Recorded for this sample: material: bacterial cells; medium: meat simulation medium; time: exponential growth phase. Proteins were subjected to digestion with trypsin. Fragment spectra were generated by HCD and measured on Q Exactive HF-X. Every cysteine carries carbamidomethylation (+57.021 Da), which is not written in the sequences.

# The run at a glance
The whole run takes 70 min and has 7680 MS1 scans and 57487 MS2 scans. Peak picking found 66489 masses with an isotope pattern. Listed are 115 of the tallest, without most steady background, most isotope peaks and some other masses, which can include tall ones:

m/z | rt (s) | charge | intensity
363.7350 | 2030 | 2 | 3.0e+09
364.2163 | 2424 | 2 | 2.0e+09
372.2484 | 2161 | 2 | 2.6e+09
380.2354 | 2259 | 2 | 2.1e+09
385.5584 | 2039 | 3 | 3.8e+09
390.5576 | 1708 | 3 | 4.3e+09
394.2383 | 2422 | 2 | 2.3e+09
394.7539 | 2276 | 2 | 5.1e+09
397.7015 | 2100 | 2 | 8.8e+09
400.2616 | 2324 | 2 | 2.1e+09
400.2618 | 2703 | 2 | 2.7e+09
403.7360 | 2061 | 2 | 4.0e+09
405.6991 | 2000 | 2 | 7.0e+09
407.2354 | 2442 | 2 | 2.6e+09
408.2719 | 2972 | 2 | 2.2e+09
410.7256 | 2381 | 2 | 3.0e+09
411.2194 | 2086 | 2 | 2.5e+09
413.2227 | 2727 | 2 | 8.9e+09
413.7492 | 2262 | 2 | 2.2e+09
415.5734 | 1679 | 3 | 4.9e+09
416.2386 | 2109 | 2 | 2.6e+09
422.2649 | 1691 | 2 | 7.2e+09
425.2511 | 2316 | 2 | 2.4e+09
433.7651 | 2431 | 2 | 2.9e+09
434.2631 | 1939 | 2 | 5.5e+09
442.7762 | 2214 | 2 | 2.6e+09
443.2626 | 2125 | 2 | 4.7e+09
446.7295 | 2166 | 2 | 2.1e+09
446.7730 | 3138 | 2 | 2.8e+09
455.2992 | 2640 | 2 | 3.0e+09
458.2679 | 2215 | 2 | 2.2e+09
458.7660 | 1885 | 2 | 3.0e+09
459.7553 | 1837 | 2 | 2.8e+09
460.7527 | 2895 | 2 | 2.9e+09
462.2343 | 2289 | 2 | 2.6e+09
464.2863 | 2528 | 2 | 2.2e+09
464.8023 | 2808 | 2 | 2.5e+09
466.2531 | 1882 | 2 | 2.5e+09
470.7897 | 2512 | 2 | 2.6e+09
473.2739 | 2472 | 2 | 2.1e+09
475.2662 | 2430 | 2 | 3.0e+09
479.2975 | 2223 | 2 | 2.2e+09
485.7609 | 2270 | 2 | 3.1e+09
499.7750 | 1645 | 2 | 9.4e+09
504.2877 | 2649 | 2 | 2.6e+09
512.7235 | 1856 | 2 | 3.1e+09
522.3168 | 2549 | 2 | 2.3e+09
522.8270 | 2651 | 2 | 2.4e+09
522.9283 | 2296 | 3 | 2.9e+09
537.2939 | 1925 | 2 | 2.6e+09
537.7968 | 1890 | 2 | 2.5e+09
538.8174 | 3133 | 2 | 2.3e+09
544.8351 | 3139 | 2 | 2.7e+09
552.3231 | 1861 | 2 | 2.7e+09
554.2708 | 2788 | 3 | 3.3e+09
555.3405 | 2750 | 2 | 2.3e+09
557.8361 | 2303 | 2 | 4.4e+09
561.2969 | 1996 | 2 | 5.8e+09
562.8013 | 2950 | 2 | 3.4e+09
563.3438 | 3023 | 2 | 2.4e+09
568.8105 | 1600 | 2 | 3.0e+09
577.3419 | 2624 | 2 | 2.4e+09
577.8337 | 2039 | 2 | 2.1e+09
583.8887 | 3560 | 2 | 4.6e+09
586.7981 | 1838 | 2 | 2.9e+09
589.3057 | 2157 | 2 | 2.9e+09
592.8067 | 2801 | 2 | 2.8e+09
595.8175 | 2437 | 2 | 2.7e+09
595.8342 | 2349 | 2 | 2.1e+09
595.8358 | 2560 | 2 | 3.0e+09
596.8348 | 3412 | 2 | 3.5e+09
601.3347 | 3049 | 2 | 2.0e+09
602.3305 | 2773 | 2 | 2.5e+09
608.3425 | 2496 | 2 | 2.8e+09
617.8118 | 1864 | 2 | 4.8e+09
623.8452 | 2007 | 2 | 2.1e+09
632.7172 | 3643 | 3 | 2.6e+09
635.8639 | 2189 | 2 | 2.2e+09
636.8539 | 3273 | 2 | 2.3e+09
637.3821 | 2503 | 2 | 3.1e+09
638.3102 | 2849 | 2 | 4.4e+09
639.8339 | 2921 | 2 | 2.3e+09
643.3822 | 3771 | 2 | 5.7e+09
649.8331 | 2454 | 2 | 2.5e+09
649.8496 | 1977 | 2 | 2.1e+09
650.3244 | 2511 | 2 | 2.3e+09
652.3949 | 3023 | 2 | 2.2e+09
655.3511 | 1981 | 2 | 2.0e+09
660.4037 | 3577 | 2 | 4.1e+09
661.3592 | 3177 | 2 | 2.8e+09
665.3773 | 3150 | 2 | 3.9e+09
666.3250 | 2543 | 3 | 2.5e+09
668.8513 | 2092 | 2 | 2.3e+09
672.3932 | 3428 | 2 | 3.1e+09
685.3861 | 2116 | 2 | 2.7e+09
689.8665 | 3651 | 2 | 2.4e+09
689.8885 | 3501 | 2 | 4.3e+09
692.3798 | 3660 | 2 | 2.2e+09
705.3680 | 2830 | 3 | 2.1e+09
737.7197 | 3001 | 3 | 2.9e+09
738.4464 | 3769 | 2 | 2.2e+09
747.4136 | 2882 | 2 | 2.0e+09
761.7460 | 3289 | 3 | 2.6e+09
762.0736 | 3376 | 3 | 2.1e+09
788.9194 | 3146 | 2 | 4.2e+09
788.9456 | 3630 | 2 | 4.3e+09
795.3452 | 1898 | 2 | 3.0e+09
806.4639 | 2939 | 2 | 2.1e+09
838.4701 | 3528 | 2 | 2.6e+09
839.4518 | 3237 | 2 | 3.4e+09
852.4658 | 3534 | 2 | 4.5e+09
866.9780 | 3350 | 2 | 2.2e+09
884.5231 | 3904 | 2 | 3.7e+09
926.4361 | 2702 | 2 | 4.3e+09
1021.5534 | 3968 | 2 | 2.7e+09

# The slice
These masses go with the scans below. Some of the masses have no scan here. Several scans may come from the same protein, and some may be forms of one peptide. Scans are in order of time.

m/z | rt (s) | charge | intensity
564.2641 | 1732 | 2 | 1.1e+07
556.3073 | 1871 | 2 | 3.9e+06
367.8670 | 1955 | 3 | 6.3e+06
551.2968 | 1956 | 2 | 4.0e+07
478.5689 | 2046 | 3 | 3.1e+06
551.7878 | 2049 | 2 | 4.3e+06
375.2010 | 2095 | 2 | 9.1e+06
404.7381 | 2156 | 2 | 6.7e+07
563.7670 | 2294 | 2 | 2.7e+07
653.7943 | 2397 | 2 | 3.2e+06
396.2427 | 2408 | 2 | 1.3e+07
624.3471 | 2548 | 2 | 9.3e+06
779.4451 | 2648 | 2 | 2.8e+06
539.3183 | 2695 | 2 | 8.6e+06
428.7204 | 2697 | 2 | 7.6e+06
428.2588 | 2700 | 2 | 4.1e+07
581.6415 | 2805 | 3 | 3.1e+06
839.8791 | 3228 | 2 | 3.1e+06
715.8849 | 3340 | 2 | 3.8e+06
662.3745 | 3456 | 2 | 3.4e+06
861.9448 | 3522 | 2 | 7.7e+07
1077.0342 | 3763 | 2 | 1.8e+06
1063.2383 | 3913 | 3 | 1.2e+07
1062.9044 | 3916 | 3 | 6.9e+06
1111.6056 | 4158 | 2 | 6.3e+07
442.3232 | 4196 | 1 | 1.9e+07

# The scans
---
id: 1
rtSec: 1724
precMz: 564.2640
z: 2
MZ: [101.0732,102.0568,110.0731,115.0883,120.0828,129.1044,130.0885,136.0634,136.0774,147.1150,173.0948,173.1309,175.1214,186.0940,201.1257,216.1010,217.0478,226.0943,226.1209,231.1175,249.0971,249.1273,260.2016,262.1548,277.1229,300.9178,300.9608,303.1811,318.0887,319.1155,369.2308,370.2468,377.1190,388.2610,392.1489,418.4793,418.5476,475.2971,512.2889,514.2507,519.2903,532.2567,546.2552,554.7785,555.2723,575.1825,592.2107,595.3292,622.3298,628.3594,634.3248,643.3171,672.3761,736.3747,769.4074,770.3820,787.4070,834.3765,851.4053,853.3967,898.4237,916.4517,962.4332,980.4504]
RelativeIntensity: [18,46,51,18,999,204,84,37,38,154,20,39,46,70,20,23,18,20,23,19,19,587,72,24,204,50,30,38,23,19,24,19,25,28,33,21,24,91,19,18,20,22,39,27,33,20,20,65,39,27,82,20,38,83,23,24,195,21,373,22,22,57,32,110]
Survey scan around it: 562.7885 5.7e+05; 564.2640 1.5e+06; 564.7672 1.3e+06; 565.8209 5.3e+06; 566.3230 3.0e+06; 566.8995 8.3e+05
Peak annotations:
* 147.1150 = y(1)
* 260.2016 = y(2)
* 388.2610 = y(3)
* 475.2971 = y(4)
* 622.3298 = y(5)
* 736.3747 = y(6)
* 851.4053 = y(7)
* 980.4504 = y(8)
* 277.1229 = b(2)
* 392.1489 = b(3)
* 129.1044 = y(1)-18
* 130.0885 = y(1)-17
* 672.3761 = y(6)-64
* 787.4070 = y(7)-64
* 834.3765 = y(7)-17
* 916.4517 = y(8)-64
* 962.4332 = y(8)-18
* 249.1273 = a(2)
* 216.1010 = int SQ
* 377.1190 = int DNM(ox)
* 101.0732 = Q immonium
* 102.0568 = E immonium
* 120.0828 = F immonium
Putative peptide: FEDNM(ox)SQIK - firm
Protein: Uncharacterized protein (CNY62_02905, A0A291BW23)

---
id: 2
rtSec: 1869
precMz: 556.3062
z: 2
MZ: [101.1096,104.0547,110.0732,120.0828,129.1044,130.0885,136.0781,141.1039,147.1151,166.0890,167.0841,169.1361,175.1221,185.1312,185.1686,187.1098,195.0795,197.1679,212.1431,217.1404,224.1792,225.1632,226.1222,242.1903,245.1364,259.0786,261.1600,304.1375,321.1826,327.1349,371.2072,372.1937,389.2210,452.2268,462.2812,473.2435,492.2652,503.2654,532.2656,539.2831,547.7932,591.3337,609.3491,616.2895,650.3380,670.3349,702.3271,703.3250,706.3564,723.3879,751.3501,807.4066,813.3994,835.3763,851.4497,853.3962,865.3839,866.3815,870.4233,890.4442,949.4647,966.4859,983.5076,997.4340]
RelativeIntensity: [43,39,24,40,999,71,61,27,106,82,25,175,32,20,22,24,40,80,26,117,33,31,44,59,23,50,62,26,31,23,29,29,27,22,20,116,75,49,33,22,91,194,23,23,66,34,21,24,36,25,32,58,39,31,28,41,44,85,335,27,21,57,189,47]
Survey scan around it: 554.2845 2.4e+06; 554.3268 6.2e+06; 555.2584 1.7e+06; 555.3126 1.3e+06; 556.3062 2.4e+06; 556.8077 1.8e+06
Peak annotations:
* 147.1151 = y(1)
* 261.1600 = y(2)
* 389.2210 = y(3)
* 503.2654 = y(4)
* 650.3380 = y(5)
* 813.3994 = y(6)
* 870.4233 = y(7)
* 983.5076 = y(8)
* 242.1903 = b(2)
* 462.2812 = b(4)
* 609.3491 = b(5)
* 723.3879 = b(6)
* 851.4497 = b(7)
* 129.1044 = y(1)-18
* 130.0885 = y(1)-17
* 371.2072 = y(3)-18
* 372.1937 = y(3)-17
* 853.3962 = y(7)-17
* 966.4859 = y(8)-17
* 224.1792 = b(2)-18
* 225.1632 = b(2)-17
* 591.3337 = b(5)-18
* 101.1096 = a(1)
* 547.7932 = precursor-17^2
* 120.0828 = F immonium
* 136.0781 = Y immonium
Putative peptide: KLGYFNQNK - firm
Protein: Uncharacterized protein (CNY62_02905, A0A291BW23)

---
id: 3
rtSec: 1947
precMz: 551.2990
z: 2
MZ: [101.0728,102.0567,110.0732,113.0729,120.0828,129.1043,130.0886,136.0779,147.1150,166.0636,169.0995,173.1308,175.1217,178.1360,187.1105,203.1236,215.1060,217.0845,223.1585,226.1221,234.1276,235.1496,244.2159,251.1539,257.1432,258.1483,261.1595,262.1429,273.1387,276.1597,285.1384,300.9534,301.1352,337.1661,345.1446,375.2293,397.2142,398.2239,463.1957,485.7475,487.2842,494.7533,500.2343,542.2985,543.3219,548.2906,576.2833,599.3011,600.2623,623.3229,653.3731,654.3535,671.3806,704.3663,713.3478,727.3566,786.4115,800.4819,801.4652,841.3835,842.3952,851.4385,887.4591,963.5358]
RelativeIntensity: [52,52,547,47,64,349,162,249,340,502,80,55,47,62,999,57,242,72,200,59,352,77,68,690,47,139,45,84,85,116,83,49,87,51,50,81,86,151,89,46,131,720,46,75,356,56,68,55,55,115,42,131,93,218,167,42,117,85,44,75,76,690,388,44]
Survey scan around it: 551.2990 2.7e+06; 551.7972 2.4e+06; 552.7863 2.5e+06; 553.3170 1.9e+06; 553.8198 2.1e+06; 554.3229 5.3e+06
Peak annotations:
* 147.1150 = y(1)
* 276.1597 = y(2)
* 704.3663 = y(6)
* 851.4385 = y(7)
* 494.7533 = y(8)^2
* 251.1539 = b(2)
* 398.2239 = b(3)
* 599.3011 = b(5)
* 713.3478 = b(6)
* 129.1043 = y(1)-18
* 130.0886 = y(1)-17
* 258.1483 = y(2)-18
* 485.7475 = y(8)-18^2
* 234.1276 = b(4)-18^2
* 223.1585 = a(2)
* 257.1432 = int HF-28
* 285.1384 = int HF
* 102.0567 = E immonium
* 110.0732 = H immonium
* 120.0828 = F immonium
Putative peptide: IHFSNNIEK - firm
Protein: Uncharacterized protein (CNY62_02905, A0A291BW23)

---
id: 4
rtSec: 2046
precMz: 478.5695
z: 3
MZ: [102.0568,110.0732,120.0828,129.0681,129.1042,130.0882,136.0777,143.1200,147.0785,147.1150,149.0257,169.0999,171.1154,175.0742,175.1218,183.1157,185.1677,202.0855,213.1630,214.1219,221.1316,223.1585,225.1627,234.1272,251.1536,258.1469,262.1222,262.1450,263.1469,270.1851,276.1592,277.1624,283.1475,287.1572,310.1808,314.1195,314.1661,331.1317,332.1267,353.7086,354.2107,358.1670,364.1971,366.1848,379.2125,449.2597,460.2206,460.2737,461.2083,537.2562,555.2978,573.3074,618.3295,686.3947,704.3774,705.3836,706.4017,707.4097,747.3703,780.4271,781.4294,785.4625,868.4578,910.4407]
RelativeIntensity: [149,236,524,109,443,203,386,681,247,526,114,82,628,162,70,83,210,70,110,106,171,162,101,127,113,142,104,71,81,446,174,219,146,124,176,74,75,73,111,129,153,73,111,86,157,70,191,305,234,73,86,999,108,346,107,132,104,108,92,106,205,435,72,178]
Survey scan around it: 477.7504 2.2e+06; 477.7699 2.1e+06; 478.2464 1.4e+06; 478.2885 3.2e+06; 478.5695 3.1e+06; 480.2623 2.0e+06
Peak annotations:
* 147.1150 = y(1)
* 618.3295 = y(5)
* 747.3703 = y(6)
* 910.4407 = y(7)
* 537.2562 = y(8)^2
* 214.1219 = b(2)
* 129.1042 = y(1)-18
* 130.0882 = y(1)-17
* 102.0568 = E immonium
* 120.0828 = F immonium
* 136.0777 = Y immonium
Putative peptide: VNFYYENDNKK - firm
Protein: Uncharacterized protein (CNY62_02905, A0A291BW23)

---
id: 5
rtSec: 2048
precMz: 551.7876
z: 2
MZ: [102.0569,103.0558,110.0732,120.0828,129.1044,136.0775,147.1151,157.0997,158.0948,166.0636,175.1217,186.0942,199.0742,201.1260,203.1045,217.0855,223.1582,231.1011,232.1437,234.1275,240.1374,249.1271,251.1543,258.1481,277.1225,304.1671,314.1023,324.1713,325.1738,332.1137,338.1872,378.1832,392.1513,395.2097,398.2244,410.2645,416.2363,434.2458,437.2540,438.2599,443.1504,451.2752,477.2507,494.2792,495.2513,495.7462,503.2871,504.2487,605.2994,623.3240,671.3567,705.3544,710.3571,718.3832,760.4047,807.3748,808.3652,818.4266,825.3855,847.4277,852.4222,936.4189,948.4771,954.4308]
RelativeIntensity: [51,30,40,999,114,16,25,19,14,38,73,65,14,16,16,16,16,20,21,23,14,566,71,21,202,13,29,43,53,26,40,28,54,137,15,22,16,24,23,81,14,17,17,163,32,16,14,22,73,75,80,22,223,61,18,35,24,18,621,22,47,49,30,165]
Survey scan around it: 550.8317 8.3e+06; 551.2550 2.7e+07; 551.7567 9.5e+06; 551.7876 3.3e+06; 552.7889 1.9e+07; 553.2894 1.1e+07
Peak annotations:
* 147.1151 = y(1)
* 503.2871 = y(4)
* 705.3544 = y(6)
* 852.4222 = y(7)
* 251.1543 = b(2)
* 398.2244 = b(3)
* 129.1044 = y(1)-18
* 258.1481 = y(2)-18
* 234.1275 = b(4)-18^2
* 223.1582 = a(2)
* 102.0569 = E immonium
* 110.0732 = H immonium
* 120.0828 = F immonium
Putative peptide: IHFSN(deam)NIEK - speculative
Protein: Uncharacterized protein (CNY62_02905, A0A291BW23), if the peptide is right

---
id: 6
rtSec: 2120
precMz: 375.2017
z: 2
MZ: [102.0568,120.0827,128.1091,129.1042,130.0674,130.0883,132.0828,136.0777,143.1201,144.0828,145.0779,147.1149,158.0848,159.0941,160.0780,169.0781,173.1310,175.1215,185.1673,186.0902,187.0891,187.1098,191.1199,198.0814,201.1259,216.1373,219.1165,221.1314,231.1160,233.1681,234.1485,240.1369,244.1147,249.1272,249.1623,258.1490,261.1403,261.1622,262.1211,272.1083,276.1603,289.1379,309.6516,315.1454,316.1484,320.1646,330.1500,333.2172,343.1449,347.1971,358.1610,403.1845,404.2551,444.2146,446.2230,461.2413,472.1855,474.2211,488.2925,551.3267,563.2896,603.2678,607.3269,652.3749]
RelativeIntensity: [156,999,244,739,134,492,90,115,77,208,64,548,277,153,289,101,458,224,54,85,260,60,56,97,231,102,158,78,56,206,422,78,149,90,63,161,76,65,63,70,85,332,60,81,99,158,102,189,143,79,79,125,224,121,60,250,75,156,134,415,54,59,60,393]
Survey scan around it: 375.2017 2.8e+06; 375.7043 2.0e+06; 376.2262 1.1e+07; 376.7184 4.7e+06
Peak annotations: none made
Putative peptide: no reliable match

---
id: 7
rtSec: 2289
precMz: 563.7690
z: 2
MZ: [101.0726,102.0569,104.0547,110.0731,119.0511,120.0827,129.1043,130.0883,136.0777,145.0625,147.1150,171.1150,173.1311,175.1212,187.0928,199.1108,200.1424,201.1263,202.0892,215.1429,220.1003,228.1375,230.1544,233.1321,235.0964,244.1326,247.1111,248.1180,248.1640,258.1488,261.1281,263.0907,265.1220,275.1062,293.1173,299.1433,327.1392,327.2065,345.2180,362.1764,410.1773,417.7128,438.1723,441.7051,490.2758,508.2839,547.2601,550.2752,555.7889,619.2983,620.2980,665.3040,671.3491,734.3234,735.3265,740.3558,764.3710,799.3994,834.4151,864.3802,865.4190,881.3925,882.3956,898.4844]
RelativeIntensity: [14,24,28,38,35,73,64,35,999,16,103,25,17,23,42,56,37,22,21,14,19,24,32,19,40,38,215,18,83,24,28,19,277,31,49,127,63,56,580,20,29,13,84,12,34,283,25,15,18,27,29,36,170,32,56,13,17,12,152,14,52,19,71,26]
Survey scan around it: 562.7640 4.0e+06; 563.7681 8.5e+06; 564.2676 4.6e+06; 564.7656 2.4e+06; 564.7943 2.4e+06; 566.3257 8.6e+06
Peak annotations:
* 147.1150 = y(1)
* 248.1640 = y(2)
* 345.2180 = y(3)
* 508.2839 = y(4)
* 671.3491 = y(5)
* 834.4151 = y(6)
* 417.7128 = y(6)^2
* 293.1173 = b(2)
* 129.1043 = y(1)-18
* 130.0883 = y(1)-17
* 230.1544 = y(2)-18
* 327.2065 = y(3)-18
* 490.2758 = y(4)-18
* 275.1062 = b(2)-18
* 438.1723 = b(3)-18
* 102.0569 = a(1)
* 265.1220 = a(2)
* 171.1150 = int PT-28
* 199.1108 = int PT
* 233.1321 = int YP-28
* 261.1281 = int YP
* 299.1433 = int YY-28
* 327.1392 = int YY
* 362.1764 = int YPT
* 136.0777 = Y immonium
Putative peptide: EYYYYPTK - firm
Protein: Uncharacterized protein (CNY62_02905, A0A291BW23)

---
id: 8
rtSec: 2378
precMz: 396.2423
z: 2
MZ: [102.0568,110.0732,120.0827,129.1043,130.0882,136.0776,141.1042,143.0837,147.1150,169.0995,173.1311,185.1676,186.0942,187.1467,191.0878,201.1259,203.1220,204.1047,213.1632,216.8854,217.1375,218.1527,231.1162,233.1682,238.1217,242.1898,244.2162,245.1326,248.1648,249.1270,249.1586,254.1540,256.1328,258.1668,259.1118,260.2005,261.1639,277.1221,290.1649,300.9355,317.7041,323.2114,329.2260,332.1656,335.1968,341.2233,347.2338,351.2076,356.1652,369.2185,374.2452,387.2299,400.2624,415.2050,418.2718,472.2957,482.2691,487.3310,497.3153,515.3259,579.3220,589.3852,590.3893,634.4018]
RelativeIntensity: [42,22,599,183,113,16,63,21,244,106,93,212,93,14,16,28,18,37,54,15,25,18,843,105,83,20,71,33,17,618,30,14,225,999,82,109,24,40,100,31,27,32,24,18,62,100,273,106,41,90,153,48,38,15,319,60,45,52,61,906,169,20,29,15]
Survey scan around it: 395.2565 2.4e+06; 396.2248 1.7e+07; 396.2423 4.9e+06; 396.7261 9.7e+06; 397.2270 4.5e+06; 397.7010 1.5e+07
Peak annotations:
* 147.1150 = y(1)
* 248.1648 = y(2)
* 335.1968 = y(3)
* 482.2691 = y(4)
* 579.3220 = y(5)
* 290.1649 = y(5)^2
* 213.1632 = b(2)
* 129.1043 = y(1)-18
* 130.0882 = y(1)-17
* 185.1676 = a(2)
* 332.1656 = int PFS
* 120.0827 = F immonium
Putative peptide: IVPFSTK - good
Protein: UDP-N-acetylmuramoylalanine--D-glutamate ligase (murD, A0A1D2LHU6)

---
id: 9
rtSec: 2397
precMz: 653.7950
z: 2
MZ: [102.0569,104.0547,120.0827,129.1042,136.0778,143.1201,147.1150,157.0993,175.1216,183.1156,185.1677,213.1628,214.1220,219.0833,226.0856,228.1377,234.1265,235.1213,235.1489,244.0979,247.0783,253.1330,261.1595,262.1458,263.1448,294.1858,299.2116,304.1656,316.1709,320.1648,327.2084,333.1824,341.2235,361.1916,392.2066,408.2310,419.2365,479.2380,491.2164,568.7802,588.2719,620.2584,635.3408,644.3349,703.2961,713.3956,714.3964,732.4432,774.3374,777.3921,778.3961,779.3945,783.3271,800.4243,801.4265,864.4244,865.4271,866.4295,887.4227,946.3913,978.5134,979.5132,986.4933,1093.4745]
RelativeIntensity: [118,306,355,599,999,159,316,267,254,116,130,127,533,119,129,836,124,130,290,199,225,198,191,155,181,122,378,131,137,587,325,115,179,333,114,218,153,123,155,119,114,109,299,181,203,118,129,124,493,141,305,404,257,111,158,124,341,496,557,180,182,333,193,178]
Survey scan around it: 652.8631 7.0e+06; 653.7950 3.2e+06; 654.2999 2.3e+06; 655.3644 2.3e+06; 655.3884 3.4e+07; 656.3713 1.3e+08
Relative to scan 4, this peptide measures about 127.11 Da lighter. Shared peaks include that scan's b(2) and y(1). Moved by the same mass: scan 4's y(5) to 491.2164 (y(4) here), y(6) to 620.2584 (y(5) here), y(7) to 783.3271 (y(6) here).
Peak annotations:
* 147.1150 = y(1)
* 261.1595 = y(2)
* 491.2164 = y(4)
* 620.2584 = y(5)
* 783.3271 = y(6)
* 946.3913 = y(7)
* 214.1220 = b(2)
* 361.1916 = b(3)
* 129.1042 = y(1)-18
* 102.0569 = E immonium
* 120.0827 = F immonium
* 136.0778 = Y immonium
Putative peptide: VNFYYEN(deam)DNK - tentative; alternatively VNFYYENDN(deam)K - tentative
Positional isomers that this scan does not fully resolve.
Protein: Uncharacterized protein (CNY62_02905, A0A291BW23)

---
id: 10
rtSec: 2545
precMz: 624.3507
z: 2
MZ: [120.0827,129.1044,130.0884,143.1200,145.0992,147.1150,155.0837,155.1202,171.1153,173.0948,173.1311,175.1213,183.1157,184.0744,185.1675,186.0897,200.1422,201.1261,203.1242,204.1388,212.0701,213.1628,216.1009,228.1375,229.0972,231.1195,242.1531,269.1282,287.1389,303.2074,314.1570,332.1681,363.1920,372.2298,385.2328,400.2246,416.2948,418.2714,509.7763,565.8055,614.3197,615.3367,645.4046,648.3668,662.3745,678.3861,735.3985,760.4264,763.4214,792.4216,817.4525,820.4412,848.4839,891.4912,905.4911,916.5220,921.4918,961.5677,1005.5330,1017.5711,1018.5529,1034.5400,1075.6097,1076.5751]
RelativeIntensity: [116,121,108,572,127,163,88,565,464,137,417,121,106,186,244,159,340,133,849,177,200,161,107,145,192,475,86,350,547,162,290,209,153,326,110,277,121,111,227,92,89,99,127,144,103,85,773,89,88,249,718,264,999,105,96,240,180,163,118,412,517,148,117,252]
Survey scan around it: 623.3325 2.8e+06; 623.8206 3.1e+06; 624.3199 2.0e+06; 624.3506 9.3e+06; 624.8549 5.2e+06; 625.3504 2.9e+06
Peak annotations:
* 147.1150 = y(1)
* 418.2714 = y(4)
* 648.3668 = y(6)
* 735.3985 = y(7)
* 848.4839 = y(8)
* 961.5677 = y(9)
* 1075.6097 = y(10)
* 173.0948 = b(2)
* 287.1389 = b(3)
* 400.2246 = b(4)
* 129.1044 = y(1)-18
* 130.0884 = y(1)-17
* 155.0837 = b(2)-18
* 269.1282 = b(3)-18
* 145.0992 = a(2)
* 372.2298 = a(4)
Putative peptide: ATNIISTESALK - good
Protein: UDP-N-acetylmuramoylalanine--D-glutamate ligase (murD, A0A1D2LHU6)
Probable second peptide in the scan: AVANVNTTISEK [z=2] - b(2) 171.1153, b(3) 242.1531, y(3) 363.1920, y(7) 792.4216, y(8) 891.4912, y(9) 1005.5330, y(10) 1076.5751

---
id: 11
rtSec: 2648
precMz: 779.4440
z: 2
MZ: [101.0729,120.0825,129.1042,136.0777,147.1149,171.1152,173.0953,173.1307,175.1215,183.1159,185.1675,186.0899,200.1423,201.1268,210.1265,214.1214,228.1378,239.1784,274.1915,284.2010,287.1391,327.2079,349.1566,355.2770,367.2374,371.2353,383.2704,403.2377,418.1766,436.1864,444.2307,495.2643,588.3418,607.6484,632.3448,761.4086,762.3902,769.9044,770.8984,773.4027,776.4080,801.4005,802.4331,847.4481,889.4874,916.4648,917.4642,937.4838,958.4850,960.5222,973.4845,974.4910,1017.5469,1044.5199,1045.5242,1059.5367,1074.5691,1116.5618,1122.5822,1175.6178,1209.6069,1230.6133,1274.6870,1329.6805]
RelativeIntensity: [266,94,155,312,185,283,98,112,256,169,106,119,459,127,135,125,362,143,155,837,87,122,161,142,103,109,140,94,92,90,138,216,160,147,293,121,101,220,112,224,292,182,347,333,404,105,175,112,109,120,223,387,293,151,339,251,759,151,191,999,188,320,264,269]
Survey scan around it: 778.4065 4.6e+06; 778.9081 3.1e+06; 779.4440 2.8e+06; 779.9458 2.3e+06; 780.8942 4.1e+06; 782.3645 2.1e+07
Peak annotations:
* 175.1215 = y(1)
* 274.1915 = y(2)
* 632.3448 = y(6)
* 889.4874 = y(9)
* 960.5222 = y(10)
* 1017.5469 = y(11)
* 1074.5691 = y(12)
* 1175.6178 = y(13)
* 1274.6870 = y(14)
* 171.1152 = b(2)
* 284.2010 = b(3)
* 383.2704 = b(4)
* 355.2770 = a(4)
* 186.0899 = int GGA
* 228.1378 = int GIG
* 287.1391 = int TGGA
* 371.2353 = int IVTG
Putative peptide: VAIVTGGASGIGEATVR - firm
Protein: NAD(P)-dependent oxidoreductase (CNY62_07870, A0A1D2LFG5)
Probable second peptide in the scan: YGQSFQAGMGAEAIK [z=2] - y(1) 147.1149, b(3) 349.1566, b(4) 436.1864, y(6) 588.3418, y(8) 776.4080, y(9) 847.4481, y(11) 1122.5822, y(12) 1209.6069

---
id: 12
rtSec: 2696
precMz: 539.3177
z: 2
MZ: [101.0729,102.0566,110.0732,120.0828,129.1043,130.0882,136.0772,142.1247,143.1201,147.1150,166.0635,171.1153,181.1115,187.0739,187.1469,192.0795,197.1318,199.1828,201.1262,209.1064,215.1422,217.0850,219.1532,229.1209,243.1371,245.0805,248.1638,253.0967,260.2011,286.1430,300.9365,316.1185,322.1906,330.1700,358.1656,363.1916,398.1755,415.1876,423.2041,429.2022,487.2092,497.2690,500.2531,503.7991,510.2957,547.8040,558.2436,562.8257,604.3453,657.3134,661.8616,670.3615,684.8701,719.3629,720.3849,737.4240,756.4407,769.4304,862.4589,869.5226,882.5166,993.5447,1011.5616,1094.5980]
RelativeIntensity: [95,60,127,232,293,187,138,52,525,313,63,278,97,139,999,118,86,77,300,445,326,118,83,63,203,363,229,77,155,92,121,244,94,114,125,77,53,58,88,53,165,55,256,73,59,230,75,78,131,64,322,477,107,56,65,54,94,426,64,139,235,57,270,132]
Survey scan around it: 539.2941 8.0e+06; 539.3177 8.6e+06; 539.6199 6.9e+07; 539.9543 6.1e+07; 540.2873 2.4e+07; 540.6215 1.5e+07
Peak annotations:
* 147.1150 = y(1)
* 260.2011 = y(2)
* 756.4407 = y(6)
* 869.5226 = y(7)
* 503.7991 = y(8)^2
* 209.1064 = b(2)
* 322.1906 = b(3)
* 719.3629 = b(6)
* 129.1043 = y(1)-18
* 130.0882 = y(1)-17
* 181.1115 = a(2)
* 110.0732 = H immonium
* 120.0828 = F immonium
* 136.0772 = Y immonium
Putative peptide: AHISYFVLK - firm
Protein: Uncharacterized protein (CNY62_02905, A0A291BW23)

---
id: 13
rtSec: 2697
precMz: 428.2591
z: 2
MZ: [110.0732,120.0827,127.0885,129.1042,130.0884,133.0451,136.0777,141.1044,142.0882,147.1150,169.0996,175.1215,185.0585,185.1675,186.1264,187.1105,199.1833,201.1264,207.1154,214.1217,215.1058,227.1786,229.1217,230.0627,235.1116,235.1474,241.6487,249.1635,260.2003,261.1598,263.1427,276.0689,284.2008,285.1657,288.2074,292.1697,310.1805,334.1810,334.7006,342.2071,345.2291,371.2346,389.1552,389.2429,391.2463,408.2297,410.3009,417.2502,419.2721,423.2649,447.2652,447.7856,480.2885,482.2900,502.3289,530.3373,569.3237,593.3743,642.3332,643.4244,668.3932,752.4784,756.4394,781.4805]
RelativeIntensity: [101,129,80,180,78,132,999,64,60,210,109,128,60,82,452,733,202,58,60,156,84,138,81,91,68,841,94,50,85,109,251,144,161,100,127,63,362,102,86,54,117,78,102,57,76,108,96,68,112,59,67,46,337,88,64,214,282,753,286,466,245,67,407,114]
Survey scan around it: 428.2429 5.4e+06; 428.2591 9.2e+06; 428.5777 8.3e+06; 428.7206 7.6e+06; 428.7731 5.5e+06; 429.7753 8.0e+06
Peak annotations:
* 147.1150 = y(1)
* 310.1805 = y(2)
* 423.2649 = y(3)
* 480.2885 = y(4)
* 593.3743 = y(5)
* 756.4394 = y(6)
* 263.1427 = b(2)
* 129.1042 = y(1)-18
* 130.0884 = y(1)-17
* 292.1697 = y(2)-18
* 235.1474 = a(2)
* 284.2008 = int LGL
* 334.1810 = int YLG
* 447.2652 = int YLGL
* 136.0777 = Y immonium
Putative peptide: VYLGLYK - firm
Protein: Uncharacterized protein (CNY62_02905, A0A291BW23)

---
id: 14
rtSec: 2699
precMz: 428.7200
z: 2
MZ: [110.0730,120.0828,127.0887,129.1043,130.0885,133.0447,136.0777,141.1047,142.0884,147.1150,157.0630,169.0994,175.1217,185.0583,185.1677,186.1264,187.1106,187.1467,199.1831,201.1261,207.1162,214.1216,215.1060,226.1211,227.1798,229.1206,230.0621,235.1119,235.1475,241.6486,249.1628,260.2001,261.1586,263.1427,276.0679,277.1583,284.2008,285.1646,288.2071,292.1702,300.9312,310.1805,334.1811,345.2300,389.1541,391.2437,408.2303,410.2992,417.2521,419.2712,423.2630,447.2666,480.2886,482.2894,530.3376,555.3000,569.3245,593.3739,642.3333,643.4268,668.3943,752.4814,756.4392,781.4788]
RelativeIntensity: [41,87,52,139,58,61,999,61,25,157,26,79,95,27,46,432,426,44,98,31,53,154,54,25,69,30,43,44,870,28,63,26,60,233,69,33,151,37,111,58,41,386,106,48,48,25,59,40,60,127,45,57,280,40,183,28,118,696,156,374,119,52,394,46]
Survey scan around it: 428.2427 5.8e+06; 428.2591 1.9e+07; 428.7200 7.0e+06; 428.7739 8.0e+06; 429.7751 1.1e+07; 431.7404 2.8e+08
Peak annotations:
* 147.1150 = y(1)
* 261.1586 = y(2)
* 408.2303 = y(3)
* 555.3000 = y(4)
* 642.3333 = y(5)
* 215.1060 = b(2)
* 129.1043 = y(1)-18
* 130.0885 = y(1)-17
* 187.1106 = a(2)
* 120.0828 = F immonium
Putative peptide: DVSFFNK - good
Protein: Uncharacterized protein (CNY62_02905, A0A291BW23)
Probable second peptide in the scan: VYLGLYK [z=2] - b(2) 263.1427, y(2) 310.1805, y(3) 423.2630, y(4) 480.2886, y(5) 593.3739, y(6) 756.4392

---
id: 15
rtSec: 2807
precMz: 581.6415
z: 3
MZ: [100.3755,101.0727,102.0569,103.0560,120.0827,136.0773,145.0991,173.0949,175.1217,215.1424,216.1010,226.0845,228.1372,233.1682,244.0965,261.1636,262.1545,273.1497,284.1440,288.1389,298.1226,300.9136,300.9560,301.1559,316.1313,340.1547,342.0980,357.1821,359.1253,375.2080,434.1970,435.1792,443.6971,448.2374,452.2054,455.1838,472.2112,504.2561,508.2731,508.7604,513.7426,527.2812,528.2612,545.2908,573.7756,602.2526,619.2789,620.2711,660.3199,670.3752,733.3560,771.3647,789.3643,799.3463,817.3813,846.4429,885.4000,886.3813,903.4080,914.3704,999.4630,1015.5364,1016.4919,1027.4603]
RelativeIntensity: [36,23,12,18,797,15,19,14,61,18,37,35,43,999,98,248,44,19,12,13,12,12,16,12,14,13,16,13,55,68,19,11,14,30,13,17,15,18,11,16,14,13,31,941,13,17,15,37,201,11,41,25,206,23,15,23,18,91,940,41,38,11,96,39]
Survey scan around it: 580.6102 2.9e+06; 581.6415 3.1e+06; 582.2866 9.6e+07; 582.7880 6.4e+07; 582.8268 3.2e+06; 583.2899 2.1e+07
Peak annotations:
* 175.1217 = y(1)
* 670.3752 = y(6)
* 508.2731 = y(9)^2
* 173.0949 = b(2)
* 301.1559 = b(3)
* 145.0991 = a(2)
* 101.0727 = Q immonium
* 102.0569 = E immonium
* 120.0827 = F immonium
Putative peptide: TAQLAENPFTSISHAR - good
Protein: Tyrosine recombinase XerC (codV, A0A1D2LY77)
Probable second peptide in the scan: FLNEDPWSR [z=2] - b(2) 261.1636, y(2) 262.1545, b(3) 375.2080, y(3) 448.2374, b(4) 504.2561, y(4) 545.2908, b(5) 619.2789, y(5) 660.3199, y(6) 789.3643, y(7) 903.4080, y(8) 1016.4919

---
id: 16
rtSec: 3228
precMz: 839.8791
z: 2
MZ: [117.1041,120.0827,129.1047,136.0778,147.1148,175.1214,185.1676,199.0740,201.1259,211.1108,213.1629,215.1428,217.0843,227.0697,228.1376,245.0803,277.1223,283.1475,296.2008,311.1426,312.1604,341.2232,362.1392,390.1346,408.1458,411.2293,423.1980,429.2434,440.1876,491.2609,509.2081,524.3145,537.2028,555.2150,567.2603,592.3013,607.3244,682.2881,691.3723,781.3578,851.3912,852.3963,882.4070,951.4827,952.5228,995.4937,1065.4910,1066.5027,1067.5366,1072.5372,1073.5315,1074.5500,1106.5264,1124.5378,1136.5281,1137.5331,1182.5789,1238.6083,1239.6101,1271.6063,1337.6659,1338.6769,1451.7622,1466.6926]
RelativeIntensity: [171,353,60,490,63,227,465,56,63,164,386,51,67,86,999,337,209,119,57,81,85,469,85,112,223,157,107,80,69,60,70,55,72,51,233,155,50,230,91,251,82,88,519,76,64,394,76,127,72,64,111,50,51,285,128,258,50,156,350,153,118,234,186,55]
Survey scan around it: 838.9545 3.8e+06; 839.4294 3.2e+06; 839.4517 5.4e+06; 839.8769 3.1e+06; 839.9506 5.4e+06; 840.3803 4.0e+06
Peak annotations:
* 175.1214 = y(1)
* 567.2603 = y(4)
* 682.2881 = y(5)
* 781.3578 = y(6)
* 882.4070 = y(7)
* 995.4937 = y(8)
* 1124.5378 = y(9)
* 1271.6063 = y(10)
* 245.0803 = b(2)
* 408.1458 = b(3)
* 555.2150 = b(4)
* 1106.5264 = y(9)-18
* 227.0697 = b(2)-18
* 390.1346 = b(3)-18
* 537.2028 = b(4)-18
* 217.0843 = a(2)
* 440.1876 = int YFE
* 120.0827 = F immonium
* 136.0778 = Y immonium
Putative peptide: EDYFELTVDNYDR - firm
Protein: Uncharacterized protein (CNY62_02905, A0A291BW23)
Probable second peptide in the scan: LVESIADVDEAIM(ox)EK [z=2] - y(1) 147.1148, b(2) 213.1629, y(3) 423.1980, b(4) 429.2434, y(5) 607.3244, y(7) 851.3912, y(9) 1065.4910, y(10) 1136.5281

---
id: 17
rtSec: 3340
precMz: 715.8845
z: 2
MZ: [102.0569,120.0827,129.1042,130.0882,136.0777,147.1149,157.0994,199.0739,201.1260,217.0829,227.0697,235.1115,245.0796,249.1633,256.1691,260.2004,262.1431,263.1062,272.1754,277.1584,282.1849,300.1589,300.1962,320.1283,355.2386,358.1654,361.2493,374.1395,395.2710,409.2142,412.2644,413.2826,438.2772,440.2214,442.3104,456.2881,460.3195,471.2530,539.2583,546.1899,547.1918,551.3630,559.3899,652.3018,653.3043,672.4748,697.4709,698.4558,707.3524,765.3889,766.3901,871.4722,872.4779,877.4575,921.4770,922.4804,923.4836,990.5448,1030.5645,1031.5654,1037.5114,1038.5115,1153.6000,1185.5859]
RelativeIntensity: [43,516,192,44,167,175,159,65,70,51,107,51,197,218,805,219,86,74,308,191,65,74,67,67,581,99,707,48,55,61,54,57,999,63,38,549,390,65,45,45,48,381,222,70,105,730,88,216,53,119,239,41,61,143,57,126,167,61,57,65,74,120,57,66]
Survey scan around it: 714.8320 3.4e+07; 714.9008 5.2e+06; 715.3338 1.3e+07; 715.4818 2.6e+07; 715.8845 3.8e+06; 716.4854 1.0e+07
Peak annotations:
* 147.1149 = y(1)
* 262.1431 = y(2)
* 707.3524 = y(6)
* 877.4575 = y(8)
* 990.5448 = y(9)
* 1153.6000 = y(10)
* 277.1584 = b(2)
* 440.2214 = b(3)
* 129.1042 = y(1)-18
* 130.0882 = y(1)-17
* 921.4770 = b(8)-17
* 249.1633 = a(2)
* 136.0777 = Y immonium
* 922.4804 = b(8)-17 13C
Putative peptide: IYYLGITNVMDK at M+1 - good
Protein: Uncharacterized protein (CNY62_02905, A0A291BW23)

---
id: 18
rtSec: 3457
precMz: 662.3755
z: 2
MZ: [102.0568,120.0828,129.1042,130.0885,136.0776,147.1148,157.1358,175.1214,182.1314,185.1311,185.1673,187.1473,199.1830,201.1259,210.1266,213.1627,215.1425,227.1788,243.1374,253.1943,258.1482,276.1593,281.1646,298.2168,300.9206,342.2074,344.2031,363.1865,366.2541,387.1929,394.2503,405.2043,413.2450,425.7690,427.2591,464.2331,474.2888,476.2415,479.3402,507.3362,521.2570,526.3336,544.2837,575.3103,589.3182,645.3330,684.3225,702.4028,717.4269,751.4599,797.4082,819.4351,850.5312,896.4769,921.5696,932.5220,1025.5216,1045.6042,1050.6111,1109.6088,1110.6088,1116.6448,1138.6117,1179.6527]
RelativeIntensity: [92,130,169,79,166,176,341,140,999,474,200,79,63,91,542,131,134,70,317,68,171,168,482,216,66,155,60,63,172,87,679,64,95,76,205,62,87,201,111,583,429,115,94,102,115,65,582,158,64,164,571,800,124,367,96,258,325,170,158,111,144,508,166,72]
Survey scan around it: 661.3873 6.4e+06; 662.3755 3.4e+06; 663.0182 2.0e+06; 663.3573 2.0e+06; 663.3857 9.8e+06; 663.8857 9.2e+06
Peak annotations:
* 175.1214 = y(1)
* 363.1865 = y(3)
* 464.2331 = y(4)
* 521.2570 = y(5)
* 684.3225 = y(6)
* 797.4082 = y(7)
* 896.4769 = y(8)
* 1025.5216 = y(9)
* 1138.6117 = y(10)
* 185.1311 = b(2)
* 298.2168 = b(3)
* 427.2591 = b(4)
* 526.3336 = b(5)
* 157.1358 = a(2)
* 342.2074 = int LEV
* 102.0568 = E immonium
* 136.0776 = Y immonium
Putative peptide: ALLEVLYGTGMR at M+1 - firm
Protein: Tyrosine recombinase XerC (codV, A0A1D2LY77)

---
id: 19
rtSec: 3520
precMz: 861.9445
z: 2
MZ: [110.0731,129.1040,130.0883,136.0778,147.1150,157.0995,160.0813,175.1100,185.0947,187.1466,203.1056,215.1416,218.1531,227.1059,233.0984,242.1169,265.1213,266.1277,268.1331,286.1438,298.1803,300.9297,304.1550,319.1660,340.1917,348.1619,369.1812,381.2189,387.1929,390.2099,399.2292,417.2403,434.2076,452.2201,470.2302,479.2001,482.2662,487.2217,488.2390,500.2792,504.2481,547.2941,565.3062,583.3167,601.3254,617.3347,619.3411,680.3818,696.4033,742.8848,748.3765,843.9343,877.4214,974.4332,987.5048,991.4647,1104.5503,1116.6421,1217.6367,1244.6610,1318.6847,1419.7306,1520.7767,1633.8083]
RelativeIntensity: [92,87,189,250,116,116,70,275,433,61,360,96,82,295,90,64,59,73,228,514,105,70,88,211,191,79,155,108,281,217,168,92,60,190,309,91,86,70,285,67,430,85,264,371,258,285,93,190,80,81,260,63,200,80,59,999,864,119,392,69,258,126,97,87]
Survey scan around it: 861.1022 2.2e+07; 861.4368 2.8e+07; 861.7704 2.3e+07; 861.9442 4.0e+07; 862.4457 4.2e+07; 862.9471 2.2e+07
Peak annotations:
* 147.1150 = y(1)
* 319.1660 = y(3)
* 504.2481 = y(5)
* 617.3347 = y(6)
* 748.3765 = y(7)
* 877.4214 = y(8)
* 991.4647 = y(9)
* 1104.5503 = y(10)
* 1217.6367 = y(11)
* 1318.6847 = y(12)
* 1419.7306 = y(13)
* 1520.7767 = y(14)
* 203.1056 = b(2)
* 304.1550 = b(3)
* 619.3411 = b(6)
* 129.1040 = y(1)-18
* 130.0883 = y(1)-17
* 487.2217 = y(5)-17
* 974.4332 = y(9)-17
* 185.0947 = b(2)-18
* 286.1438 = b(3)-18
* 387.1929 = b(4)-18
* 488.2390 = b(5)-18
* 601.3254 = b(6)-18
* 175.1100 = a(2)
* 187.1466 = int TL-28
* 215.1416 = int TL
* 417.2403 = int TTTL
Putative peptide: TTTTTLINEMLNAGDK - firm
Protein: UDP-N-acetylmuramoylalanine--D-glutamate ligase (murD, A0A1D2LHU6)

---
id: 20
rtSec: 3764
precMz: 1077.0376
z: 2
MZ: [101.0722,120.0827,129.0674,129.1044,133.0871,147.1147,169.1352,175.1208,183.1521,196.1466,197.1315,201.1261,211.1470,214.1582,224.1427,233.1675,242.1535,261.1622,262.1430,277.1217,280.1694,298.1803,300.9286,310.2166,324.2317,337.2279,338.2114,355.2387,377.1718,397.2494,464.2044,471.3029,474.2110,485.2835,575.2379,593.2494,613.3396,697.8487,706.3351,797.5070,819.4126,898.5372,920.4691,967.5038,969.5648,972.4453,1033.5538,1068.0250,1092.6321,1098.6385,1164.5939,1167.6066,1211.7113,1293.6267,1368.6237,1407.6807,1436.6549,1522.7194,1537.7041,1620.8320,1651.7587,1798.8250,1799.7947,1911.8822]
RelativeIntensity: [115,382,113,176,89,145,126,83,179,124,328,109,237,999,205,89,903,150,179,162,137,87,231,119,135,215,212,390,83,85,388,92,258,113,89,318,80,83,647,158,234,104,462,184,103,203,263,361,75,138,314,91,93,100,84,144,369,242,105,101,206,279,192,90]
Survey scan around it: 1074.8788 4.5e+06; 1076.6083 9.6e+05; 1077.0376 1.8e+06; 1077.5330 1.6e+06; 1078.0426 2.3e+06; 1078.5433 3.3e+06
Peak annotations:
* 147.1147 = y(1)
* 262.1430 = y(2)
* 377.1718 = y(3)
* 464.2044 = y(4)
* 593.2494 = y(5)
* 706.3351 = y(6)
* 819.4126 = y(7)
* 920.4691 = y(8)
* 1033.5538 = y(9)
* 1164.5939 = y(10)
* 1407.6807 = y(12)
* 1522.7194 = y(13)
* 1651.7587 = y(14)
* 1798.8250 = y(15)
* 242.1535 = b(2)
* 355.2387 = b(3)
* 129.1044 = y(1)-18
* 575.2379 = y(5)-18
* 224.1427 = b(2)-18
* 337.2279 = b(3)-18
* 338.2114 = b(3)-17
* 485.2835 = b(4)-17
* 613.3396 = b(5)-18
* 972.4453 = b(8)-17
* 101.0722 = a(1)
* 214.1582 = a(2)
* 1068.0250 = precursor-18^2
* 233.1675 = int IF-28
* 261.1622 = int IF
* 277.1217 = int FE
* 120.0827 = F immonium
Putative peptide: QIIFEDNEMLTILESDDK - firm
Protein: Uncharacterized protein (CNY62_02905, A0A291BW23)

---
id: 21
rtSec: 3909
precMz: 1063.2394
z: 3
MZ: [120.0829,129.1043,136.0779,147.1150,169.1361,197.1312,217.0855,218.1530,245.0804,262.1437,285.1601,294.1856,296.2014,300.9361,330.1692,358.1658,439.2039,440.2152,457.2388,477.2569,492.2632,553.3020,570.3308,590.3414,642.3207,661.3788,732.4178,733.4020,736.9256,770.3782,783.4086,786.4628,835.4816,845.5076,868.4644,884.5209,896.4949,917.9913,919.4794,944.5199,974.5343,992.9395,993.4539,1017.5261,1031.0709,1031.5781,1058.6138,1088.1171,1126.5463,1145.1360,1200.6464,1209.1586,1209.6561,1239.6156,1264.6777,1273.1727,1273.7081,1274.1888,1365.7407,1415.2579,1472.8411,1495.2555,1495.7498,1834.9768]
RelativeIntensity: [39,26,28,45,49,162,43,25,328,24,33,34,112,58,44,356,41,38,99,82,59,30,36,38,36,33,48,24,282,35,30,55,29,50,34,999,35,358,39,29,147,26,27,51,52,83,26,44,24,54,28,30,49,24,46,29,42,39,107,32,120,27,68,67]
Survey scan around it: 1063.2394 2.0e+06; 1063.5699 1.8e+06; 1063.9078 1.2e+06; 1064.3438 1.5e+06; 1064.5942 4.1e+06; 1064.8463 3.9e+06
Peak annotations:
* 147.1150 = y(1)
* 218.1530 = y(2)
* 477.2569 = y(4)
* 590.3414 = y(5)
* 661.3788 = y(6)
* 732.4178 = y(7)
* 845.5076 = y(8)
* 1058.6138 = y(10)
* 1834.9768 = y(17)
* 917.9913 = y(17)^2
* 974.5343 = y(18)^2
* 1031.0709 = y(19)^2
* 1145.1360 = y(21)^2
* 1209.1586 = y(22)^2
* 1365.7407 = y(25)^2
* 1415.2579 = y(26)^2
* 245.0804 = b(2)
* 358.1658 = b(3)
* 457.2388 = b(4)
* 642.3207 = b(6)
* 770.3782 = b(7)
* 1126.5463 = b(10)
* 129.1043 = y(1)-18
* 1200.6464 = y(22)-17^2
* 1264.6777 = y(23)-17^2
* 217.0855 = a(2)
* 330.1692 = a(3)
* 285.1601 = int VGQ
* 1031.5781 = y(19)^2 13C
* 1209.6561 = y(22)^2 13C
Putative peptide: DEIVGQQQDIILPGEHNLENVLAAICVAK at M+1 - firm
Protein: UDP-N-acetylmuramoylalanine--D-glutamate ligase (murD, A0A1D2LHU6)

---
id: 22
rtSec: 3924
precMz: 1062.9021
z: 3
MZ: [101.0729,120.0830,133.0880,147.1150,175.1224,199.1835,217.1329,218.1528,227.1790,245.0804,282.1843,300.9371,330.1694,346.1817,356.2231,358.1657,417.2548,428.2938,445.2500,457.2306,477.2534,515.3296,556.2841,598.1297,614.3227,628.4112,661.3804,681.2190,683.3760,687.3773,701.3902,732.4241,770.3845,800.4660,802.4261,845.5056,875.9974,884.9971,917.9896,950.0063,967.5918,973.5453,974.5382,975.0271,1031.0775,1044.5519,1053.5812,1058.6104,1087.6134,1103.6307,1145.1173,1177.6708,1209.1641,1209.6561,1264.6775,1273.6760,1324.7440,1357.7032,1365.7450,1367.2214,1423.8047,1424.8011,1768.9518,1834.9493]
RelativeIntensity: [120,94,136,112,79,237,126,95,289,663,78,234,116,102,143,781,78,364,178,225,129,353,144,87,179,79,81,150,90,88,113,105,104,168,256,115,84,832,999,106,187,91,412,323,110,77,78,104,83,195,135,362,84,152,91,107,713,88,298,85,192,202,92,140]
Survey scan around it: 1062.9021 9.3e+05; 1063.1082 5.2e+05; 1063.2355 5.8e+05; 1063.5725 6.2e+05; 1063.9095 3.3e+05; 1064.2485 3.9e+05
Peak annotations:
* 147.1150 = y(1)
* 218.1528 = y(2)
* 477.2534 = y(4)
* 661.3804 = y(6)
* 732.4241 = y(7)
* 845.5056 = y(8)
* 1058.6104 = y(10)
* 1834.9493 = y(17)
* 917.9896 = y(17)^2
* 974.5382 = y(18)^2
* 1031.0775 = y(19)^2
* 1087.6134 = y(20)^2
* 1145.1173 = y(21)^2
* 1209.1641 = y(22)^2
* 1365.7450 = y(25)^2
* 245.0804 = b(2)
* 358.1657 = b(3)
* 457.2306 = b(4)
* 770.3845 = b(7)
* 1264.6775 = y(23)-17^2
* 330.1694 = a(3)
* 101.0729 = Q immonium
* 1209.6561 = y(22)^2 13C
Putative peptide: DEIVGQQQDIILPGEHNLENVLAAICVAK - firm
Protein: UDP-N-acetylmuramoylalanine--D-glutamate ligase (murD, A0A1D2LHU6)

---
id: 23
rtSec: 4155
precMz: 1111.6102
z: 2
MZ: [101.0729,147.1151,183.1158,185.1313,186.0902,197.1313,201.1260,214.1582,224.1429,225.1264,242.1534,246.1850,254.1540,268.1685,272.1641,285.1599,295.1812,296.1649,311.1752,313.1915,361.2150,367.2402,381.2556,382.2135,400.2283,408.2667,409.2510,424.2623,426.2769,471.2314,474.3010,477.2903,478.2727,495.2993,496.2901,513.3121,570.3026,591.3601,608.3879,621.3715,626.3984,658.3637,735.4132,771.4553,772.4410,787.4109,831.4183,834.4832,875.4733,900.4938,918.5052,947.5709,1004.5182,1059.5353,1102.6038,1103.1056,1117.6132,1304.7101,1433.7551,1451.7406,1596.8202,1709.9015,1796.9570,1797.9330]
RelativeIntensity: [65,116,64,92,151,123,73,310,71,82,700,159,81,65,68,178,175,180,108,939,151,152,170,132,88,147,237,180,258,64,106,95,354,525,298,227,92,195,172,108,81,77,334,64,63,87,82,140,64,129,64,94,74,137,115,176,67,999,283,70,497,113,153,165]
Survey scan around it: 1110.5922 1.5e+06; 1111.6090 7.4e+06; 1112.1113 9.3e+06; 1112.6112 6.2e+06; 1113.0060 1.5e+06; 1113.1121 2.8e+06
Peak annotations:
* 147.1151 = y(1)
* 246.1850 = y(2)
* 361.2150 = y(3)
* 474.3010 = y(4)
* 621.3715 = y(5)
* 735.4132 = y(6)
* 834.4832 = y(7)
* 947.5709 = y(8)
* 1304.7101 = y(11)
* 1433.7551 = y(12)
* 1596.8202 = y(13)
* 1709.9015 = y(14)
* 242.1534 = b(2)
* 313.1915 = b(3)
* 426.2769 = b(4)
* 513.3121 = b(5)
* 626.3984 = b(6)
* 918.5052 = b(8)
* 224.1429 = b(2)-18
* 225.1264 = b(2)-17
* 295.1812 = b(3)-18
* 296.1649 = b(3)-17
* 408.2667 = b(4)-18
* 409.2510 = b(4)-17
* 495.2993 = b(5)-18
* 608.3879 = b(6)-18
* 771.4553 = b(7)-18
* 772.4410 = b(7)-17
* 900.4938 = b(8)-18
* 101.0729 = a(1)
* 214.1582 = a(2)
* 1102.6038 = precursor-18^2
* 183.1158 = int LS-18
* 185.1313 = int LA
* 201.1260 = int LS
* 254.1540 = int ALS-18
* 272.1641 = int ALS
* 471.2314 = int PEML
* 570.3026 = int PEMLV
* 1103.1056 = precursor-18^2 13C
Putative peptide: QLALSIYEPEMLVNFIDVK - firm
Protein: Uncharacterized protein (CNY62_02905, A0A291BW23)

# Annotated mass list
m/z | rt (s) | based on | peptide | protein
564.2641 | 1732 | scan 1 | FEDNM(ox)SQIK | Uncharacterized protein (A0A291BW23)
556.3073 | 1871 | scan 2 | KLGYFNQNK | Uncharacterized protein (A0A291BW23)
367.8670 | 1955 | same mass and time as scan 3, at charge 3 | IHFSNNIEK | Uncharacterized protein (A0A291BW23)
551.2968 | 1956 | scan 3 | IHFSNNIEK | Uncharacterized protein (A0A291BW23)
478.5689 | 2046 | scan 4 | VNFYYENDNKK | Uncharacterized protein (A0A291BW23)
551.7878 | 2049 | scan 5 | IHFSN(deam)NIEK (only a guess) | Uncharacterized protein (A0A291BW23), if the peptide is right
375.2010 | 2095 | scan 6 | unassigned | -
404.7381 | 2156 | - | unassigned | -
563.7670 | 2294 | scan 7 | EYYYYPTK | Uncharacterized protein (A0A291BW23)
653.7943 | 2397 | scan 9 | VNFYYEN(deam)DNK (site uncertain) | Uncharacterized protein (A0A291BW23)
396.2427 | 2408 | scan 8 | IVPFSTK | murD
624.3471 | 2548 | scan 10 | ATNIISTESALK | murD
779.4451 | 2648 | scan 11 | VAIVTGGASGIGEATVR | NAD(P)-dependent oxidoreductase (A0A1D2LFG5)
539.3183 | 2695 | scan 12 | AHISYFVLK | Uncharacterized protein (A0A291BW23)
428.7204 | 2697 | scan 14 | DVSFFNK | Uncharacterized protein (A0A291BW23)
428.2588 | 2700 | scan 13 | VYLGLYK | Uncharacterized protein (A0A291BW23)
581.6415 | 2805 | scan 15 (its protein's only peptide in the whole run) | TAQLAENPFTSISHAR | codV (rests on one peptide)
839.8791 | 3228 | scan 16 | EDYFELTVDNYDR | Uncharacterized protein (A0A291BW23)
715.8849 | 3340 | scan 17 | IYYLGITNVMDK at M+1 | Uncharacterized protein (A0A291BW23)
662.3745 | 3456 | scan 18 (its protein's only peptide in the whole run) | ALLEVLYGTGMR at M+1 | codV (rests on one peptide)
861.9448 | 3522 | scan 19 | TTTTTLINEMLNAGDK | murD
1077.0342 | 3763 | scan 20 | QIIFEDNEMLTILESDDK | Uncharacterized protein (A0A291BW23)
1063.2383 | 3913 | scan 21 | DEIVGQQQDIILPGEHNLENVLAAICVAK at M+1 | murD
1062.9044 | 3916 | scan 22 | DEIVGQQQDIILPGEHNLENVLAAICVAK | murD
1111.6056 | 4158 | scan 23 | QLALSIYEPEMLVNFIDVK | Uncharacterized protein (A0A291BW23)
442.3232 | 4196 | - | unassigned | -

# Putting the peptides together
- Scans 1, 2, 3, 4, 7, 9, 12, 13, 14, 16, 17, 20 and 23: 13 peptides of Uncharacterized protein (CNY62_02905, A0A291BW23). These scans cover residues 60-70, 156-164, 197-214, 250-271, 278-285, 355-361, 372-380, 480-498, 560-568, 579-590 and 652-658 of its 1141 residues. Scan 5 may belong here too.
- Scans 8, 10, 19, 21 and 22: 4 peptides of UDP-N-acetylmuramoylalanine--D-glutamate ligase (murD, A0A1D2LHU6). These scans cover residues 124-139, 240-246, 264-292 and 332-343 of its 450 residues.
- Scans 15 and 18: 2 peptides of Tyrosine recombinase XerC (codV, A0A1D2LY77). These scans cover residues 90-105 and 139-150 of its 301 residues.